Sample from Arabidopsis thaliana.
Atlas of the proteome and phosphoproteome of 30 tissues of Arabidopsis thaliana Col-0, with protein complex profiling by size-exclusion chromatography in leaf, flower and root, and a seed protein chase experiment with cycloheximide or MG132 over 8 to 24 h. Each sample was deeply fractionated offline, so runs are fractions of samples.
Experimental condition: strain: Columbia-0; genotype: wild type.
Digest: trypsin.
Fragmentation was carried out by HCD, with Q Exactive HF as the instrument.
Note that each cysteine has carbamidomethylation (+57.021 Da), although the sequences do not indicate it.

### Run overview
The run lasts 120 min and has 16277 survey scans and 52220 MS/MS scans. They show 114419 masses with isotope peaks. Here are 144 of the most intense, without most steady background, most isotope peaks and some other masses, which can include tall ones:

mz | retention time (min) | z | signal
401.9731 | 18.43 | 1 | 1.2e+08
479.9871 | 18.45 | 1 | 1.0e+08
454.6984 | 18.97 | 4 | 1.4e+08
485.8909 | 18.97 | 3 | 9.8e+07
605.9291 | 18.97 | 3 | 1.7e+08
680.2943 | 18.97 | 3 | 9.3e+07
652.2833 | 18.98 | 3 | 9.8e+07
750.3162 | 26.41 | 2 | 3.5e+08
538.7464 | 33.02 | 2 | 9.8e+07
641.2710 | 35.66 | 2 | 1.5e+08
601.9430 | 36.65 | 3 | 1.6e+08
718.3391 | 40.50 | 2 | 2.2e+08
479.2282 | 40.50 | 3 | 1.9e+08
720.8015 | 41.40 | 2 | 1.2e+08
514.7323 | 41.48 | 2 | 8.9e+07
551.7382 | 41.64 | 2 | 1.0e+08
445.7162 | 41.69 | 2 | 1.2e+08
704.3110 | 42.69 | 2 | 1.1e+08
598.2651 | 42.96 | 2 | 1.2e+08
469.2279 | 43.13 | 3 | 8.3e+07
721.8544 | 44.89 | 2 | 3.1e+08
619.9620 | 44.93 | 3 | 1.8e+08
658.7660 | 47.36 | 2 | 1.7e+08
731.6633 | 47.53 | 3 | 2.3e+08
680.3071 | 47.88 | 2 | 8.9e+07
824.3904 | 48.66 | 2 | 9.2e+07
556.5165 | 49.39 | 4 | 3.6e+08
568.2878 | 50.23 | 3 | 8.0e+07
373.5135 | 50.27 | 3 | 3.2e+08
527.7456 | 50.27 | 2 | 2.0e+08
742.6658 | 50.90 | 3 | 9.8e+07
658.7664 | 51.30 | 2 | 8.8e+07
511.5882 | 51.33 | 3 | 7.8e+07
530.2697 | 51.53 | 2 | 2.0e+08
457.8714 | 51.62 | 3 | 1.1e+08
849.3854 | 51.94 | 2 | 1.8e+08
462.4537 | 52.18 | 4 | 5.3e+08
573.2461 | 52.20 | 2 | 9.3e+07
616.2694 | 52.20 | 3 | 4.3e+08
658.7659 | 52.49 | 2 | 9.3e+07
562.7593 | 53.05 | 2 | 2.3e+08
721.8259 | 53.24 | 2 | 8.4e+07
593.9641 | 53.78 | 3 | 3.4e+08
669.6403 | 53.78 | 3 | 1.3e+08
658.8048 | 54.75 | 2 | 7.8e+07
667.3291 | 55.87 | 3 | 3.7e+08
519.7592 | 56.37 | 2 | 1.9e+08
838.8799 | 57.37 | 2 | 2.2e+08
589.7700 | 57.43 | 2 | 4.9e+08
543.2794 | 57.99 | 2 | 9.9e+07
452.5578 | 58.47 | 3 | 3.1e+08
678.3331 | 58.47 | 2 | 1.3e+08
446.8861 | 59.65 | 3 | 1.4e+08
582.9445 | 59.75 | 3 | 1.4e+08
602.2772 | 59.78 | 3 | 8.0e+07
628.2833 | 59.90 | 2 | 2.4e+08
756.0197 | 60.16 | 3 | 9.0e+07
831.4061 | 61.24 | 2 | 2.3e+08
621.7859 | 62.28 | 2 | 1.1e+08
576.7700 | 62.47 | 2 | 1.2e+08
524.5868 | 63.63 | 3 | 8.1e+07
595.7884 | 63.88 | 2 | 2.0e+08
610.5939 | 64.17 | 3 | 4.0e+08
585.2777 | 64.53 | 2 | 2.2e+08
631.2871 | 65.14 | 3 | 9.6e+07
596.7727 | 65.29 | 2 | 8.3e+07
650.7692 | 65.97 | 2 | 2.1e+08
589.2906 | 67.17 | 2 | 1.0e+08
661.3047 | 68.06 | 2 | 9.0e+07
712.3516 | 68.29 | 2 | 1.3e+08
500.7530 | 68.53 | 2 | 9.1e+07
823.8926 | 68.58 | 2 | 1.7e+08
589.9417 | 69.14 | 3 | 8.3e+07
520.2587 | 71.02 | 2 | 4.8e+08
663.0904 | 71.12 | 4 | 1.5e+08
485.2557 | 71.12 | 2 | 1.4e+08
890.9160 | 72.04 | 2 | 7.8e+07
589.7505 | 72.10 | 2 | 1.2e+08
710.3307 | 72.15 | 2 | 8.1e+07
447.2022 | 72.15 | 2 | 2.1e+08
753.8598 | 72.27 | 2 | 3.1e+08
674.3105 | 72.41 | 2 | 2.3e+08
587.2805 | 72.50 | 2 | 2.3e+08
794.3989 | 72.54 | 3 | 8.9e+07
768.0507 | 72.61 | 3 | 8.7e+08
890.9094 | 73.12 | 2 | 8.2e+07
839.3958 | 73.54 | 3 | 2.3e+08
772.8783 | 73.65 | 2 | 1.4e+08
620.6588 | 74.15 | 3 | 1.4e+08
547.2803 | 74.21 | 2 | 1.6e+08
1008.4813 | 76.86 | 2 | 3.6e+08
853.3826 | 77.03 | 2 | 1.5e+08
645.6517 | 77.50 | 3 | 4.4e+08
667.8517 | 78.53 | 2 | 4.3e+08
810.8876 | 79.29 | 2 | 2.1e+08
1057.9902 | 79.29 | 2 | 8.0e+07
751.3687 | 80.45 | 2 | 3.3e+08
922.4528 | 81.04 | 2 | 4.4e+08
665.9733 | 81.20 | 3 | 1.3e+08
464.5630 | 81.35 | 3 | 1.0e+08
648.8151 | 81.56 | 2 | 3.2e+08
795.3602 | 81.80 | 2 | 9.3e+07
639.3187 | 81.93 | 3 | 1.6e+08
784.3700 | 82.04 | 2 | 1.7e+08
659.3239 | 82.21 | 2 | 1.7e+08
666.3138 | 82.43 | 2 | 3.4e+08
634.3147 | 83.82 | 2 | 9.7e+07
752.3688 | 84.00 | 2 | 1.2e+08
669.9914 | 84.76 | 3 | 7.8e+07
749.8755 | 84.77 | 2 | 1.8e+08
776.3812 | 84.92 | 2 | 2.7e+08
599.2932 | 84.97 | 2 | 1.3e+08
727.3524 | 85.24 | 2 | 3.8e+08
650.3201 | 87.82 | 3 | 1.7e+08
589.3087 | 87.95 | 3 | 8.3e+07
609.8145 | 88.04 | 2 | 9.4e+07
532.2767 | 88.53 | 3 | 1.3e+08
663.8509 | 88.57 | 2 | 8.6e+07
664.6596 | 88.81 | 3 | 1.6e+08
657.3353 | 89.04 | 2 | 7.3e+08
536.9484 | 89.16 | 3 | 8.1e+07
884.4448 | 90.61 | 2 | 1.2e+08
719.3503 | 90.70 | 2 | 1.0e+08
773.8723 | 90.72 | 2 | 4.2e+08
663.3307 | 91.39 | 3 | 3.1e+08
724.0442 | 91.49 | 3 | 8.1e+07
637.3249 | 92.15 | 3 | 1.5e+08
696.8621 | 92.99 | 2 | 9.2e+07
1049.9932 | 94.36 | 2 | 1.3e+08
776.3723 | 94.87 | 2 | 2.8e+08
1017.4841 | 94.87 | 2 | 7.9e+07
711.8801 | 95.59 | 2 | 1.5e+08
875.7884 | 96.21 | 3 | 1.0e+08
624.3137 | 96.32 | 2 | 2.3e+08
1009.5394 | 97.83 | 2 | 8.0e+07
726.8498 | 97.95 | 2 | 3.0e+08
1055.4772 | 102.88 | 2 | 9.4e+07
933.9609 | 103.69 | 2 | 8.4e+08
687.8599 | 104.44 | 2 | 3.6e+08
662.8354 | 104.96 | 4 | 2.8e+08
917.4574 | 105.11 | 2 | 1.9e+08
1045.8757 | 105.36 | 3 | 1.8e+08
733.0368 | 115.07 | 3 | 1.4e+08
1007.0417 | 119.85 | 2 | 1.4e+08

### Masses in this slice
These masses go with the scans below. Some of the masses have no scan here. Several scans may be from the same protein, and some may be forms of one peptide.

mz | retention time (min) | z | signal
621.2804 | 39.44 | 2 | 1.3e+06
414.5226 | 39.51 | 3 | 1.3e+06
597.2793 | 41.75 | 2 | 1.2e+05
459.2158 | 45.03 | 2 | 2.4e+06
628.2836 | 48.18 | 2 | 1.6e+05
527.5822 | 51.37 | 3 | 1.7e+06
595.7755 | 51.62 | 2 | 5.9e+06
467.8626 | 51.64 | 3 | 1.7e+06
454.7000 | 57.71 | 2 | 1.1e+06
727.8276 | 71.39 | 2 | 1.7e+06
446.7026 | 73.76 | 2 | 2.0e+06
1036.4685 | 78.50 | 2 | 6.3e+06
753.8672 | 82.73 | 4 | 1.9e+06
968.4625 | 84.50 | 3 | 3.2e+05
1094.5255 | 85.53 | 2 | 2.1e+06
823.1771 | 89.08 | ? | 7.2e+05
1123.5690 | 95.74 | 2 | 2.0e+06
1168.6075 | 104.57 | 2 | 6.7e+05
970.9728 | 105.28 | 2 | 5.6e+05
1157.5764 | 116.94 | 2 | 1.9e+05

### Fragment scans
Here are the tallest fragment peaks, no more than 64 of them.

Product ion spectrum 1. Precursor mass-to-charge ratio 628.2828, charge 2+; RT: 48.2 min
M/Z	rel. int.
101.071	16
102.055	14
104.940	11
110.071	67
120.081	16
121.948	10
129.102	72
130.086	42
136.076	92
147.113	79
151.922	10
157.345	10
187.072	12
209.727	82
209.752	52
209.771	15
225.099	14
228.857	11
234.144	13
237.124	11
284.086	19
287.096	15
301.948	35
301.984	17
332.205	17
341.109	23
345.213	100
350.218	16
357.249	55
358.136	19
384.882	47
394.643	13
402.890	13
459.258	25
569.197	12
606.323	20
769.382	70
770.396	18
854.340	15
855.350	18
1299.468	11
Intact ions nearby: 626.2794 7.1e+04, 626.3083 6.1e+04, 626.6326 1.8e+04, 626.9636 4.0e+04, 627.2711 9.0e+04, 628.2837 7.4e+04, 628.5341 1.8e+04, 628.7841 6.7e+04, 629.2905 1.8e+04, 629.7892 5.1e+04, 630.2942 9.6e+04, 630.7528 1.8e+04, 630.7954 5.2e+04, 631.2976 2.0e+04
Fragment matches: y1 = 147.113, y3 = 345.213, y4 = 459.258, y5 = 606.323, y6 = 769.382, b2 = 187.072, y1-H2O = 129.102, y1-NH3 = 130.086, b3-H2O = 284.086, b4-H2O = 341.109, a1 = 102.055, internal GDGQ = 358.136, imm(Q) = 101.071, imm(F) = 120.081, imm(Y) = 136.076
Best match: EGDGQYFNPTK
Probability correct: 0.99

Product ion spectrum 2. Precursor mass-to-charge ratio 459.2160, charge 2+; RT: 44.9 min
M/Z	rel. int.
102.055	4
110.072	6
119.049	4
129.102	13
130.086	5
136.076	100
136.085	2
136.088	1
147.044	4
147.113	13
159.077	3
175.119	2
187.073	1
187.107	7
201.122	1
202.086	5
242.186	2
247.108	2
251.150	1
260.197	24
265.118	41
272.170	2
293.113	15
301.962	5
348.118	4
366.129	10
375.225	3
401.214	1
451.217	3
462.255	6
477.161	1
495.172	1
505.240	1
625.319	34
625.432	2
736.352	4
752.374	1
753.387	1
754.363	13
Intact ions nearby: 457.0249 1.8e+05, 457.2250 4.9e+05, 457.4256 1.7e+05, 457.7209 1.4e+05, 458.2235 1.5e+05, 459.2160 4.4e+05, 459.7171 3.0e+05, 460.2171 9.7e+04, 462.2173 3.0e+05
Fragment matches: y1 = 147.113, y2 = 260.197, y3 = 375.225, y4 = 462.255, y5 = 625.319, y6 = 754.363, b2 = 293.113, y1-H2O = 129.102, y1-NH3 = 130.086, y2-H2O = 242.186, y6-H2O = 736.352, a2 = 265.118, internal YSD-H2O = 348.118, internal YSD = 366.129, internal EYSD = 495.172, imm(E) = 102.055, imm(Y) = 136.076
Best match: YEYSDLK
Probability correct: 0.99

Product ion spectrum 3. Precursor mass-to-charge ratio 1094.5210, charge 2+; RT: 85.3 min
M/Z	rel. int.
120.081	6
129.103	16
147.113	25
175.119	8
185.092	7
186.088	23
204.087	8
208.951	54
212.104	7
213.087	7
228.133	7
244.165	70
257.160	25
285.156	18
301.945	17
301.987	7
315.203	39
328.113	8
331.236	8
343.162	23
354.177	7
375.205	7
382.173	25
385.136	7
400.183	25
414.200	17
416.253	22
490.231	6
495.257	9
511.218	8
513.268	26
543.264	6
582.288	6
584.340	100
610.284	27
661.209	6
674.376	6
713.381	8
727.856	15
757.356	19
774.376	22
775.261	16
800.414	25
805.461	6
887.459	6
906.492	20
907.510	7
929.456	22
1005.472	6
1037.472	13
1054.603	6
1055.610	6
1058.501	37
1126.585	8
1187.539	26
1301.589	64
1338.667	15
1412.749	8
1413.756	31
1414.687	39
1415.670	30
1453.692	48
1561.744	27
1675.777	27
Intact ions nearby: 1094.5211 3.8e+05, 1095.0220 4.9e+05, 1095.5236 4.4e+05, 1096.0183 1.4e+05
Fragment matches: y1 = 147.113, y2 = 244.165, y3 = 315.203, y4 = 416.253, y6 = 584.340, y7 = 713.381, y8 = 800.414, y9 = 929.456, y10 = 1058.501, y11 = 1187.539, y12 = 1301.589, y13 = 1414.687, y14 = 1561.744, y15 = 1675.777, b3 = 186.088, b4 = 285.156, b5 = 400.183, b6 = 513.268, b8 = 774.376, b9 = 887.459, y1-H2O = 129.103, b5-H2O = 382.173, b6-H2O = 495.257, b7-NH3 = 610.284, b8-NH3 = 757.356, a4 = 257.160, internal LN = 228.133, internal DLN = 343.162, internal LNF = 375.205, internal DLNF = 490.231, imm(F) = 120.081
Best match: GGAVDLNFLNEEESEPATAPK
Probability correct: 0.99
Looks chimeric with: NPGM[Oxidation]EDDPTCGPIIDDIAIK, 2+, precursor 1093.99. Ions: b2 = 212.104, y3 = 331.236, y6 = 674.376, b7 = 775.261, y13 = 1412.749

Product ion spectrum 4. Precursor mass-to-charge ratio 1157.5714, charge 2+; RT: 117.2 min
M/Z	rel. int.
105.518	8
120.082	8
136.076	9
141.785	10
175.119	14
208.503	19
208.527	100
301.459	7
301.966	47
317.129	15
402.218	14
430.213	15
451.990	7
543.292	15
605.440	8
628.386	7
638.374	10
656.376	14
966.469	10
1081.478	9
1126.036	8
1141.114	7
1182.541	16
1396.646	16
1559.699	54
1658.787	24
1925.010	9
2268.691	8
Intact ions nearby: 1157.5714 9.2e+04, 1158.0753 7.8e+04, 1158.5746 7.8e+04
Fragment matches: y1 = 175.119, y8 = 966.469, y9 = 1081.478, y10 = 1182.541, y12 = 1396.646, y13 = 1559.699, y14 = 1658.787, b4 = 317.129, b5 = 430.213, b6 = 543.292, b7 = 656.376, b7-H2O = 638.374, a5 = 402.218, a7 = 628.386, imm(F) = 120.082, imm(Y) = 136.076
Best match: GAMGILLVYDVTDESSFNNIR
Probability correct: 0.99

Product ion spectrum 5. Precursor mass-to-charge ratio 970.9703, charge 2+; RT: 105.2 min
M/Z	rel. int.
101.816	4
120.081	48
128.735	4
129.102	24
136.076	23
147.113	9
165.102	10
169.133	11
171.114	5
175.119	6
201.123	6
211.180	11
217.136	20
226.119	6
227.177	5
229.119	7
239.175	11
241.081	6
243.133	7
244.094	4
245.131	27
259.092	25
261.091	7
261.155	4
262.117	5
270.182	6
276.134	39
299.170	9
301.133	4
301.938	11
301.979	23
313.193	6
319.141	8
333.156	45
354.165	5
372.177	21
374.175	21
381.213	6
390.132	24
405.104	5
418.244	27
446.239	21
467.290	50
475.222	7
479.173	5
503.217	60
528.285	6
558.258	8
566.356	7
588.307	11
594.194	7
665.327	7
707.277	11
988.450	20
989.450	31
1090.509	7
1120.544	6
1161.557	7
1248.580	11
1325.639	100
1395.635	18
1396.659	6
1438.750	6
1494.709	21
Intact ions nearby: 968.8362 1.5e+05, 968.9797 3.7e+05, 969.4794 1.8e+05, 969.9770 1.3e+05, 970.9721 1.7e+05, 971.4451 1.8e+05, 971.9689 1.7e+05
Fragment matches: y1 = 147.113, y2 = 261.155, y5 = 665.327, y11 = 1325.639, b2 = 245.131, b3 = 374.175, b4 = 503.217, y1-H2O = 129.102, a2 = 217.136, a4 = 475.222, internal EEI-H2O = 354.165, internal EEI = 372.177, internal MEE = 390.132, imm(F) = 120.081
Best match: LMEEIPTFSEVFQENK
Probability correct: 0.90

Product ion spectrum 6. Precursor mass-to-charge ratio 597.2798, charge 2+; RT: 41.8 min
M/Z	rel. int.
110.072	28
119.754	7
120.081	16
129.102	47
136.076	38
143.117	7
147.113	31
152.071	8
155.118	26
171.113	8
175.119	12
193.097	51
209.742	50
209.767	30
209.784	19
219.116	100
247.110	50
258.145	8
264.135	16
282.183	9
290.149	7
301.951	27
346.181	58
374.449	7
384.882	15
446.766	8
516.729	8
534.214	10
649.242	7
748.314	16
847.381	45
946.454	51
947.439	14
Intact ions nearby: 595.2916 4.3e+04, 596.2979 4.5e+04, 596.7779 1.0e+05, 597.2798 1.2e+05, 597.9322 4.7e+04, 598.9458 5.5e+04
Fragment matches: y1 = 175.119, y2 = 290.149, y4 = 534.214, y5 = 649.242, y6 = 748.314, y7 = 847.381, y8 = 946.454, b2 = 247.110, b3 = 346.181, b3-CH4SO = 282.183, a2 = 219.116
Best match: M[Oxidation]VVVVDDEDR picked at isotope +1
Probability correct: 0.99

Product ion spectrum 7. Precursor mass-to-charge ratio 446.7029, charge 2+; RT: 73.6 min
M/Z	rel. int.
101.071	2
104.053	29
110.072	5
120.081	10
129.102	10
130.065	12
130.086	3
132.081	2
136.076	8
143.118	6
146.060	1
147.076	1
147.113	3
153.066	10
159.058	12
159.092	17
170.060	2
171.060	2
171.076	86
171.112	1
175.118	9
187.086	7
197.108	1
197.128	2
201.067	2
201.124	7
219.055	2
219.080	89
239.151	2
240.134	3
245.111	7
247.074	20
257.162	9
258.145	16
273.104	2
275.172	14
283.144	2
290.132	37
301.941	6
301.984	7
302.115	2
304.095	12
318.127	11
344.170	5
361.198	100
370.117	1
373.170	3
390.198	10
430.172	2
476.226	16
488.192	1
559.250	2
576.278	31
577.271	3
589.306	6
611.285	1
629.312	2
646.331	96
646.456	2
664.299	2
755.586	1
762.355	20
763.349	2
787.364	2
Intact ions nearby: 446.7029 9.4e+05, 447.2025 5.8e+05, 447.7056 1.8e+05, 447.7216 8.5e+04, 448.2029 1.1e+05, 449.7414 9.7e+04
Fragment matches: y1 = 175.118, y2 = 361.198, y3 = 476.226, y4 = 589.306, y5 = 646.331, b2 = 247.074, b3 = 304.095, y2-NH3 = 344.170, a2 = 219.080, internal GL-CO = 143.118, internal GL = 171.112, internal DW = 302.115, imm(M) = 104.053, imm(W) = 159.092
Best match: DMGLDWR
Probability correct: 0.98

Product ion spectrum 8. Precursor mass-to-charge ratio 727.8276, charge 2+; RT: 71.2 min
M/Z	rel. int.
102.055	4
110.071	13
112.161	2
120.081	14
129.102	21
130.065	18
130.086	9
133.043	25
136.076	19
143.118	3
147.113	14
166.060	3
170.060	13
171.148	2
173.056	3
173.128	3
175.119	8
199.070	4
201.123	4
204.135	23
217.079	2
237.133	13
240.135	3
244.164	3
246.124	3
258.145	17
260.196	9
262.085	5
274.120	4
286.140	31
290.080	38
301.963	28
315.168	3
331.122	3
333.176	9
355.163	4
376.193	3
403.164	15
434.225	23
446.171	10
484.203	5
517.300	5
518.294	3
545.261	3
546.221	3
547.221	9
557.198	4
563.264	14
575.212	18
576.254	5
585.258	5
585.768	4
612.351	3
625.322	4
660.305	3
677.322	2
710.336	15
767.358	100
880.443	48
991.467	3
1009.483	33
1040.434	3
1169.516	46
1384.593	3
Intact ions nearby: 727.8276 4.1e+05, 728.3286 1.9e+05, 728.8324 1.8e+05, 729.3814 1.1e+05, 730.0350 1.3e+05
Fragment matches: y1 = 147.113, y2 = 204.135, y3 = 333.176, y4 = 434.225, y5 = 563.264, y6 = 710.336, y7 = 767.358, y8 = 880.443, y9 = 1009.483, y10 = 1169.516, y10++ = 585.258, b2 = 173.056, b3 = 286.140, b4 = 446.171, b5 = 575.212, y1-H2O = 129.102, y1-NH3 = 130.086, y3-H2O = 315.168, y5-H2O = 545.261, y9-H2O = 991.467, y10-H2O++ = 576.254, b5-H2O = 557.198, a3 = 258.145, a5 = 547.221, internal CE-CO = 262.085, internal IC = 274.120, internal CE = 290.080, internal ICE = 403.164, imm(E) = 102.055, imm(F) = 120.081, imm(C(cam)) = 133.043
Best match: DGICEIGFETEGK
Probability correct: 0.99

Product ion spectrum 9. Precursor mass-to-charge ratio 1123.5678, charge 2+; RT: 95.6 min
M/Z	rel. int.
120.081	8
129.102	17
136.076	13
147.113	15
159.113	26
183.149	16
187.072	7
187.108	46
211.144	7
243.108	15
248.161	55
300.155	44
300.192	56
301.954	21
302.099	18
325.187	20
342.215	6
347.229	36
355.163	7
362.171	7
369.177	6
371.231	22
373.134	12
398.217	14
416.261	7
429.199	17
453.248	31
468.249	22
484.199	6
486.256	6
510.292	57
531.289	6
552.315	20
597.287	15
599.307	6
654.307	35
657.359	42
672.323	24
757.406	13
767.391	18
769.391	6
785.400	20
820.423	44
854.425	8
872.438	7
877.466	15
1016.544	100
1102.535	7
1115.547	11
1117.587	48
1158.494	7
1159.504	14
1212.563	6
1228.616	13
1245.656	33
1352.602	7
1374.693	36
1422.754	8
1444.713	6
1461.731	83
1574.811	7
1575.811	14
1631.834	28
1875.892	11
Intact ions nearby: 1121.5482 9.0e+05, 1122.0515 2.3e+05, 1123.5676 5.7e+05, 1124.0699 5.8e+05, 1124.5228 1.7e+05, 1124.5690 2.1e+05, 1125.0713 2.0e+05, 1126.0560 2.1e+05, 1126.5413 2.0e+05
Fragment matches: y1 = 147.113, y2 = 248.161, y3 = 347.229, y4 = 510.292, y5 = 657.359, y6 = 820.423, y8 = 1016.544, y9 = 1117.587, y10 = 1245.656, y11 = 1374.693, y12 = 1461.731, y13 = 1574.811, y14 = 1631.834, y16 = 1875.892, b2 = 187.108, b3 = 300.192, b4 = 371.231, b5 = 486.256, b7 = 672.323, b8 = 785.400, b9 = 872.438, y1-H2O = 129.102, y10-NH3 = 1228.616, b5-H2O = 468.249, b6-H2O = 597.287, b7-H2O = 654.307, b8-H2O = 767.391, b9-H2O = 854.425, a2 = 159.113, a8 = 757.406, internal AD = 187.072, internal LAD = 300.155, internal DEG = 302.099, internal ADEG = 373.134, internal LADE = 429.199, internal PVYFYV = 769.391, imm(F) = 120.081, imm(Y) = 136.076, y13 iso1 = 1575.811
Best match: SVLADEGLSEQTPVYFYVTK
Probability correct: 0.99

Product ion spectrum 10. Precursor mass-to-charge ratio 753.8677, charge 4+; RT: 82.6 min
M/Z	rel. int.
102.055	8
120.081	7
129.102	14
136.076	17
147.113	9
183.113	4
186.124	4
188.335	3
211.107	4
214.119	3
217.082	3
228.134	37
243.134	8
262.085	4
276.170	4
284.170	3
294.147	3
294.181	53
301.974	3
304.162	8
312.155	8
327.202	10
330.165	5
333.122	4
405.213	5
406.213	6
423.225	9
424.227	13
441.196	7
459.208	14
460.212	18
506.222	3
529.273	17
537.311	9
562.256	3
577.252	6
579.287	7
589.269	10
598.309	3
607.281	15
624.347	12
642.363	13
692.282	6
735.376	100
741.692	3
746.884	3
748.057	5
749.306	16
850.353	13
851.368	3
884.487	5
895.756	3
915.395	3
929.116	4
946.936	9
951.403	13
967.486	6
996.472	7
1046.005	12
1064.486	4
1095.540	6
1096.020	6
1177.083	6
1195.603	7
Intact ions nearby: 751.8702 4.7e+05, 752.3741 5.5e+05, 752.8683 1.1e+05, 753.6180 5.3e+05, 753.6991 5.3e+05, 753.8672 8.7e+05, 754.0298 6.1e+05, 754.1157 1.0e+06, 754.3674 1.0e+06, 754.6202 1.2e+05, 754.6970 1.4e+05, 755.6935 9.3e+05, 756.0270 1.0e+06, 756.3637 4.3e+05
Fragment matches: y1 = 147.113, y2 = 284.170, y5 = 529.273, y6 = 642.363, y8 = 884.487, y17++ = 946.936, y18++ = 996.472, y19++ = 1046.005, y20++ = 1095.540, y21++ = 1177.083, y24+++ = 895.756, b2 = 228.134, b3 = 327.202, b19++ = 1064.486, y1-H2O = 129.102, y4-H2O = 424.227, y6-H2O = 624.347, b2-NH3 = 211.107, internal ANM[Oxidation] = 333.122, imm(E) = 102.055, imm(Y) = 136.076
Best match: LNVANM[Oxidation]YVVVGDRGDTDYEELISGTHK picked at isotope +1
Probability correct: 0.90

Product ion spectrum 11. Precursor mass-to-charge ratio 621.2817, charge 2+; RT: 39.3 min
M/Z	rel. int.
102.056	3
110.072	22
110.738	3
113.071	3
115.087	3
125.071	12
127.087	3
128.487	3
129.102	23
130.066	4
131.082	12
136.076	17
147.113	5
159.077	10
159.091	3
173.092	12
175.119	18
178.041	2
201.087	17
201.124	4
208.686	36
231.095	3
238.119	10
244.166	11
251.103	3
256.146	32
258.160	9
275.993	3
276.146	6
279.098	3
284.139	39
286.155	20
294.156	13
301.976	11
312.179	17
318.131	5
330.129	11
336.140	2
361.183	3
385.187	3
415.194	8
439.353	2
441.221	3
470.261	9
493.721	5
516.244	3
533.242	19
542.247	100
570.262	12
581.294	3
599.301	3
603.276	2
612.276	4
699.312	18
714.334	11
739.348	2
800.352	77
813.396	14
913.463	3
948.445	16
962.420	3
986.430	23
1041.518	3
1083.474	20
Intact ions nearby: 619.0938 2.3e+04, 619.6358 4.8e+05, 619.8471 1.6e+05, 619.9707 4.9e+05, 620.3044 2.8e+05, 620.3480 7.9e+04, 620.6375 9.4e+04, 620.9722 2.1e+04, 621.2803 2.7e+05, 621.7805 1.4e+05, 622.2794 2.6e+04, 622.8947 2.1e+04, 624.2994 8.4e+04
Fragment matches: y1 = 175.119, y2 = 312.179, y3 = 441.221, y4 = 570.262, y5 = 699.312, y6 = 800.352, y7 = 986.430, y7++ = 493.721, y8++ = 542.247, b2 = 159.077, y8-H2O++ = 533.242, b3-H2O = 238.119, a2 = 131.082, parent-H2O++ = 612.276, internal PW-CO = 256.146, internal PW = 284.139, internal TPW = 385.187, imm(E) = 102.056, imm(H) = 110.072, imm(W) = 159.091
Best match: GTPWTEEEHR
Probability correct: 0.99
Looks chimeric with: AEEVVDEPEPK, 2+, precursor 621.30. Ions: y1 = 147.113, b2 = 201.087, y2 = 244.166, b3 = 330.129, y4 = 470.261, y5 = 599.301, y6 = 714.334, y7 = 813.396, y9 = 1041.518

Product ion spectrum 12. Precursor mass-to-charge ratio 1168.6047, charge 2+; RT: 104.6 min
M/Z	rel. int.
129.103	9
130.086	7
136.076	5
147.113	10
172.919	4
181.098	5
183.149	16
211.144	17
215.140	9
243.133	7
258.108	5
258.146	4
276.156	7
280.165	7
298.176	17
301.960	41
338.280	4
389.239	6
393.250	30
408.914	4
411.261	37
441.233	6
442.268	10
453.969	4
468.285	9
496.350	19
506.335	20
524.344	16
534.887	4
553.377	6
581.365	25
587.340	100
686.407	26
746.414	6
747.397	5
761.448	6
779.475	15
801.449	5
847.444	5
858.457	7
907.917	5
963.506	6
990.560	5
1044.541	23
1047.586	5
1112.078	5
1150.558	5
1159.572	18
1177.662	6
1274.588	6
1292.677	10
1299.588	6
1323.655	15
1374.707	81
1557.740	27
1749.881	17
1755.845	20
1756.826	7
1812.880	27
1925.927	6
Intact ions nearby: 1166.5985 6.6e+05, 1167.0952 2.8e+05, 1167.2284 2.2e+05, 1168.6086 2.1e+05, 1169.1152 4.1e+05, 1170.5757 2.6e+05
Fragment matches: y1 = 147.113, y2 = 276.156, y3 = 389.239, y5 = 587.340, y6 = 686.407, y7 = 801.449, y8 = 858.457, y9 = 1044.541, y10 = 1159.572, y11 = 1274.588, y14 = 1557.740, y16 = 1755.845, y17 = 1812.880, y18 = 1925.927, y21++ = 1112.078, b2 = 211.144, b4 = 411.261, b5 = 524.344, b6 = 581.365, b8 = 779.475, b12 = 1177.662, b13 = 1292.677, b17 = 1749.881, y1-H2O = 129.103, y1-NH3 = 130.086, y2-H2O = 258.146, b4-H2O = 393.250, b5-H2O = 506.335, b8-H2O = 761.448, a2 = 183.149, a5 = 496.350, internal TL = 215.140, internal LE = 243.133, internal PLS-H2O = 280.165, internal PLS = 298.176, internal PTLE = 441.233, internal PLSLG = 468.285
Best match: IPLSLGPTPSVDDWGDVPTLEK
Probability correct: 0.95

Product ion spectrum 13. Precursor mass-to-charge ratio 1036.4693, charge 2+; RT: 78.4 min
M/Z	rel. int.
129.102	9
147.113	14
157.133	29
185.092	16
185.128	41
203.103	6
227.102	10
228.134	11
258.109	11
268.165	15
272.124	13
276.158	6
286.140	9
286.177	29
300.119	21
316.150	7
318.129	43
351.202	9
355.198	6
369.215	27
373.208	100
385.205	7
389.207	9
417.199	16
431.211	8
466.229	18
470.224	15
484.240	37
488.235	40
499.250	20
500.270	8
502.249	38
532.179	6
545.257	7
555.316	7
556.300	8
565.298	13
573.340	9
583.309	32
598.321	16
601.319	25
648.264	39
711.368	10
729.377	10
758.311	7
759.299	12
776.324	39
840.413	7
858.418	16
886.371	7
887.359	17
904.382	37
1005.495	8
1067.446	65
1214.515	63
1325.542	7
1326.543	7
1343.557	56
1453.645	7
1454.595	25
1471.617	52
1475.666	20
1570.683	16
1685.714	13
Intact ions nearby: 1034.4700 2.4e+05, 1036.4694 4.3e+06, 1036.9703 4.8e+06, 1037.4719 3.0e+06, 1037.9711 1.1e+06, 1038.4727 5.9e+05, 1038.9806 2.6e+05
Fragment matches: y1 = 147.113, y2 = 276.158, y3 = 373.208, y4 = 488.235, y5 = 648.264, y6 = 776.324, y7 = 904.382, y8 = 1067.446, y9 = 1214.515, y10 = 1343.557, y11 = 1471.617, y12 = 1570.683, y13 = 1685.714, b2 = 185.128, b3 = 286.177, b5 = 502.249, b6 = 601.319, b7 = 729.377, b8 = 858.418, b9 = 1005.495, y1-H2O = 129.102, y3-H2O = 355.198, y4-H2O = 470.224, y6-H2O = 758.311, y6-NH3 = 759.299, y7-H2O = 886.371, y7-NH3 = 887.359, y10-H2O = 1325.542, y11-NH3 = 1454.595, b3-H2O = 268.165, b4-H2O = 369.215, b5-H2O = 484.240, b6-H2O = 583.309, b7-H2O = 711.368, b8-H2O = 840.413, a2 = 157.133, internal TT-H2O = 185.092, internal TT = 203.103, internal PE = 227.102, internal VQ = 228.134, internal QE = 258.109, internal TTD-H2O = 300.119, internal TDV = 316.150, internal TTD = 318.129, internal TTDV = 417.199, internal LTTD = 431.211, internal QQCD = 532.179, y10-H2O iso1 = 1326.543
Best match: ALTTDVQEFYQQCDPEK
Probability correct: 0.99

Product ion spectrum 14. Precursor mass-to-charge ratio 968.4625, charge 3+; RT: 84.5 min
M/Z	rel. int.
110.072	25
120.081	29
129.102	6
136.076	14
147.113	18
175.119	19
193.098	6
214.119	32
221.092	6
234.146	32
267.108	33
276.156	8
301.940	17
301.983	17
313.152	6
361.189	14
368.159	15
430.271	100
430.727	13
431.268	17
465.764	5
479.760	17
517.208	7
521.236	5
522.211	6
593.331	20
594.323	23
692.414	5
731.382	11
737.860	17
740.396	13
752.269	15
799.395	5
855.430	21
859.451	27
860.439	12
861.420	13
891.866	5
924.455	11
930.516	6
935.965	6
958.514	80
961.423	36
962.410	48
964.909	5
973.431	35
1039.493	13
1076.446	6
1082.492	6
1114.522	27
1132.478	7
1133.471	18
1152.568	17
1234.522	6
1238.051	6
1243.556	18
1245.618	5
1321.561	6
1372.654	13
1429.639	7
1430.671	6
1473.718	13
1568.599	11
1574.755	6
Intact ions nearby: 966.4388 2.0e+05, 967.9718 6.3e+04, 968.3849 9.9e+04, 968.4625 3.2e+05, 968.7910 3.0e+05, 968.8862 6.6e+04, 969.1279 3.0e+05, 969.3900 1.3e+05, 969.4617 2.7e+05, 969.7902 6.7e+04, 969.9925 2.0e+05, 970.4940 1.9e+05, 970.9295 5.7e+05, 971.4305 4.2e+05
Fragment matches: y1 = 147.113, y2 = 234.146, y4 = 430.271, y5 = 593.331, y6 = 740.396, y7 = 855.430, y9 = 1114.522, y10 = 1243.556, y11 = 1429.639, y16++ = 973.431, b2 = 267.108, b3 = 368.159, b5 = 594.323, b6 = 731.382, b7 = 859.451, b8 = 958.514, b8++ = 479.760, b13++ = 737.860, b18++ = 1082.492, y1-H2O = 129.102, y16-NH3++ = 964.909, b10-NH3 = 1152.568, a8 = 930.516, internal PNT = 313.152, internal PNTGM[Oxidation] = 517.208, imm(H) = 110.072, imm(F) = 120.081, imm(Y) = 136.076
Best match: HETLLHQVPNTGM[Oxidation]WECVDFYPVSK
Probability correct: 0.90
Looks chimeric with: VNFTTGYIDYDKLEEK, 2+, precursor 967.98. Ions: b2 = 214.119, y2 = 276.156, b3 = 361.189, y8 = 1039.493, y12 = 1473.718, y13 = 1574.755

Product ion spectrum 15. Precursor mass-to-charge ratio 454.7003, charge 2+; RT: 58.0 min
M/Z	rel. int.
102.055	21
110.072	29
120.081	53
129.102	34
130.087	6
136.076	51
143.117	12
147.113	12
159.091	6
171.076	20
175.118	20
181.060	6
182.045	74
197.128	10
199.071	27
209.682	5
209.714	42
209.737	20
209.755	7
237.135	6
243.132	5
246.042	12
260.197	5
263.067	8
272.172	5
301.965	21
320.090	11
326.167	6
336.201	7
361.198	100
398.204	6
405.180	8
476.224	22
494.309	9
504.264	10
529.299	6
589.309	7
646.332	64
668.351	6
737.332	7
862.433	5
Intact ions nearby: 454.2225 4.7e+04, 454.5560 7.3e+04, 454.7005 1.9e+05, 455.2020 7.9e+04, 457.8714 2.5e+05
Compared with scan 7, this peptide measures about 15.99 Da heavier. The peaks in common include that scan's y1, y2, y3, y4 and y5. Moved by the same mass: that scan's b2 to 263.067, b3 to 320.090.
Fragment matches: y1 = 175.118, y2 = 361.198, y3 = 476.224, y4 = 589.309, y5 = 646.332, b2 = 263.067, b3 = 320.090, b2-CH4SO = 199.071, imm(W) = 159.091
Best match: DM[Oxidation]GLDWR
Probability correct: 0.99

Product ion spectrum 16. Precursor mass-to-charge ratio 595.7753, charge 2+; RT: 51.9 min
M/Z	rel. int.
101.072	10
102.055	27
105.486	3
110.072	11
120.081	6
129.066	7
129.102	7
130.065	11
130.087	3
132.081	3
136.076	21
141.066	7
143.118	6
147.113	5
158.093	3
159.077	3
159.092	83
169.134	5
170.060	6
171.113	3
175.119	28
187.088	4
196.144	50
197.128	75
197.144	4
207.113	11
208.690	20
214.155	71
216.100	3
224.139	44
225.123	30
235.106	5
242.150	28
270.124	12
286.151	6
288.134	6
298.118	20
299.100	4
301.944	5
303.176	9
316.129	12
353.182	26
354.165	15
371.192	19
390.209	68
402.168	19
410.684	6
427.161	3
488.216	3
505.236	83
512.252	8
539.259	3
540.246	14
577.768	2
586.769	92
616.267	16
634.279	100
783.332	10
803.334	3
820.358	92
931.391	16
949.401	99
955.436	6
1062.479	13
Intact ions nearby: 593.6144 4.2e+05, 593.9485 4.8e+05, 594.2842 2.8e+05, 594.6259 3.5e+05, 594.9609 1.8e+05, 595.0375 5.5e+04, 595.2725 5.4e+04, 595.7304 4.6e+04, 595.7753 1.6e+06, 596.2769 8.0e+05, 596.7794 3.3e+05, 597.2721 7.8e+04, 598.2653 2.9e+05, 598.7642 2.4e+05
Fragment matches: y1 = 175.119, y2 = 303.176, y3 = 390.209, y4 = 505.236, y5 = 634.279, y6 = 820.358, y6++ = 410.684, y7 = 949.401, y8 = 1062.479, b2 = 242.150, b3 = 371.192, y1-NH3 = 158.093, y2-NH3 = 286.151, y5-H2O = 616.267, y6-NH3 = 803.334, y6-NH3++ = 402.168, y7-H2O = 931.391, b2-H2O = 224.139, b2-NH3 = 225.123, b3-H2O = 353.182, b3-NH3 = 354.165, b4-H2O = 539.259, b4-NH3 = 540.246, b6-H2O = 783.332, a1 = 101.072, a2 = 214.155, parent-H2O++ = 586.769, internal EW-CO = 288.134, internal EW-H2O = 298.118, internal EW = 316.129, imm(E) = 102.055, imm(W) = 159.092
Best match: QLEWEDSQR
Probability correct: 0.99

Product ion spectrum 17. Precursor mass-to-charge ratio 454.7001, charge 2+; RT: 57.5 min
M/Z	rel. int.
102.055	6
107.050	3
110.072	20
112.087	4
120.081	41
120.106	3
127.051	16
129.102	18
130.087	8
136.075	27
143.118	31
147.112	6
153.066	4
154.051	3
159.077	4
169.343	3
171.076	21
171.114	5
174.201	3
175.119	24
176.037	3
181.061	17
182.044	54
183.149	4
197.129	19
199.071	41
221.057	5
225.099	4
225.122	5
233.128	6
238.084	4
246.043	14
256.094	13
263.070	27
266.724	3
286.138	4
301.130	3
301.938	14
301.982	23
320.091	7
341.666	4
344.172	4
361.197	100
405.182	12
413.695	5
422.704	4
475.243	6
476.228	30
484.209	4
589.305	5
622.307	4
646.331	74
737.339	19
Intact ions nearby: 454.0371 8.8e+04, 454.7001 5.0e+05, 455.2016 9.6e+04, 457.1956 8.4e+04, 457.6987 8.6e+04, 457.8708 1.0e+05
The same precursor as scan 15. Recurring here: scan 15's b2, b3, y1, y2, y3, y4 and y5.
Fragment matches: y1 = 175.119, y2 = 361.197, y3 = 476.228, y4 = 589.305, y5 = 646.331, b2 = 263.070, b3 = 320.091, y2-NH3 = 344.172, b2-CH4SO = 199.071, b3-CH4SO = 256.094, parent-CH4SO++ = 422.704, internal GLD = 286.138, imm(R-NH3) = 112.087
Best match: DM[Oxidation]GLDWR
Probability correct: 0.99

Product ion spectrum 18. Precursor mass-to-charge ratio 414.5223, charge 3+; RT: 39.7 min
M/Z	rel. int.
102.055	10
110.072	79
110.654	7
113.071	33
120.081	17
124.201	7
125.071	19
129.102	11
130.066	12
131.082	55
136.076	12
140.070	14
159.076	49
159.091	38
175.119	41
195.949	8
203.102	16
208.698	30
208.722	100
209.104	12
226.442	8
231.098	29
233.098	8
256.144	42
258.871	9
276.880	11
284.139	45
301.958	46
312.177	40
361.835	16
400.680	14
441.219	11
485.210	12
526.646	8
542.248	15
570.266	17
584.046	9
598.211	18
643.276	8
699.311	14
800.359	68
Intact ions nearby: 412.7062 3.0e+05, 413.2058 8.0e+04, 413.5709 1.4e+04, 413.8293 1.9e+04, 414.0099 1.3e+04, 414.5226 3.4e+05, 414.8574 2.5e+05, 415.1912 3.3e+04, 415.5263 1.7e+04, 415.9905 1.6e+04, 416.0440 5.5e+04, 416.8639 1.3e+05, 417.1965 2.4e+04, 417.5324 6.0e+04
The same neutral mass as scan 11, at another charge and at about the same time. The peaks in common include that scan's b2, y1, y2, y3, y4, y5, y6 and y8++.
Fragment matches: y1 = 175.119, y2 = 312.177, y3 = 441.219, y4 = 570.266, y5 = 699.311, y6 = 800.359, y6++ = 400.680, y8++ = 542.248, y8+++ = 361.835, b2 = 159.076, y7-NH3++ = 485.210, a2 = 131.082, internal TE-CO = 203.102, internal TE = 231.098, internal PW-CO = 256.144, internal PW = 284.139, internal PWTEE = 643.276, imm(E) = 102.055, imm(H) = 110.072, imm(W) = 159.091
Best match: GTPWTEEEHR
Probability correct: 0.99

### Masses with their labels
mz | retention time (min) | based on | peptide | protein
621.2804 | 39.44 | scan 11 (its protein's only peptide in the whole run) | GTPWTEEEHR | MYBD (rests on one peptide)
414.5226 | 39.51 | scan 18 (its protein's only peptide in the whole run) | GTPWTEEEHR | MYBD (rests on one peptide)
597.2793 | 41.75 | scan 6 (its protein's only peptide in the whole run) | M[Oxidation]VVVVDDEDR picked at isotope +1 | RIBA2 (rests on one peptide)
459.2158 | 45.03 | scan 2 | YEYSDLK | DUF7081 domain-containing protein (A0A5S9XF08)
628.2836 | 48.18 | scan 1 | EGDGQYFNPTK | SPS3
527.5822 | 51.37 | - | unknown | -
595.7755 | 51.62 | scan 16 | QLEWEDSQR | SPS3
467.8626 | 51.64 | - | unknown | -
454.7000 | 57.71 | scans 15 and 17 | DM[Oxidation]GLDWR | CRYD
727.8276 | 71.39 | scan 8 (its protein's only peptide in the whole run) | DGICEIGFETEGK | CHI3 (rests on one peptide)
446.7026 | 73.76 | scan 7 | DMGLDWR | CRYD
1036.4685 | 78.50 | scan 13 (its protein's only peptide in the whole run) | ALTTDVQEFYQQCDPEK | AL3 (rests on one peptide)
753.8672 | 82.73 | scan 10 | LNVANM[Oxidation]YVVVGDRGDTDYEELISGTHK picked at isotope +1 | SPS3
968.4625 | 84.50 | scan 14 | HETLLHQVPNTGM[Oxidation]WECVDFYPVSK | BFRUCT3
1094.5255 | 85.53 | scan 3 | GGAVDLNFLNEEESEPATAPK | DUF7081 domain-containing protein (A0A5S9XF08)
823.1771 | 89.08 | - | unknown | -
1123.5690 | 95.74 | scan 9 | SVLADEGLSEQTPVYFYVTK | BFRUCT3
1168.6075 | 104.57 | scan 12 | IPLSLGPTPSVDDWGDVPTLEK | CRYD
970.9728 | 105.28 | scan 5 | LMEEIPTFSEVFQENK | DUF7081 domain-containing protein (A0A5S9XF08)
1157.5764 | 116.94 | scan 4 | GAMGILLVYDVTDESSFNNIR | RABE1C (or a close relative)

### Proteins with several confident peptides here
- Scans 1, 10 and 16: 3 peptides of Probable sucrose-phosphate synthase 3 (SPS3, Q8RY24). These scans cover residues 37-47, 98-106 and 979-1005 of its 1062 residues.
- Scans 2, 3 and 5: 3 peptides of DUF7081 domain-containing protein (At3g22520, A0A5S9XF08). These scans cover residues 300-320, 452-467 and 492-498 of its 600 residues.
- Scans 7, 12, 15 and 17: 2 peptides of Cryptochrome DASH, chloroplastic/mitochondrial (CRYD, Q84KJ5). These scans cover residues 257-278 and 448-454 of its 569 residues.
- Scans 9 and 14: 2 peptides of Acid beta-fructofuranosidase 3, vacuolar (BFRUCT3, Q43348). These scans cover residues 284-307 and 512-531 of its 648 residues.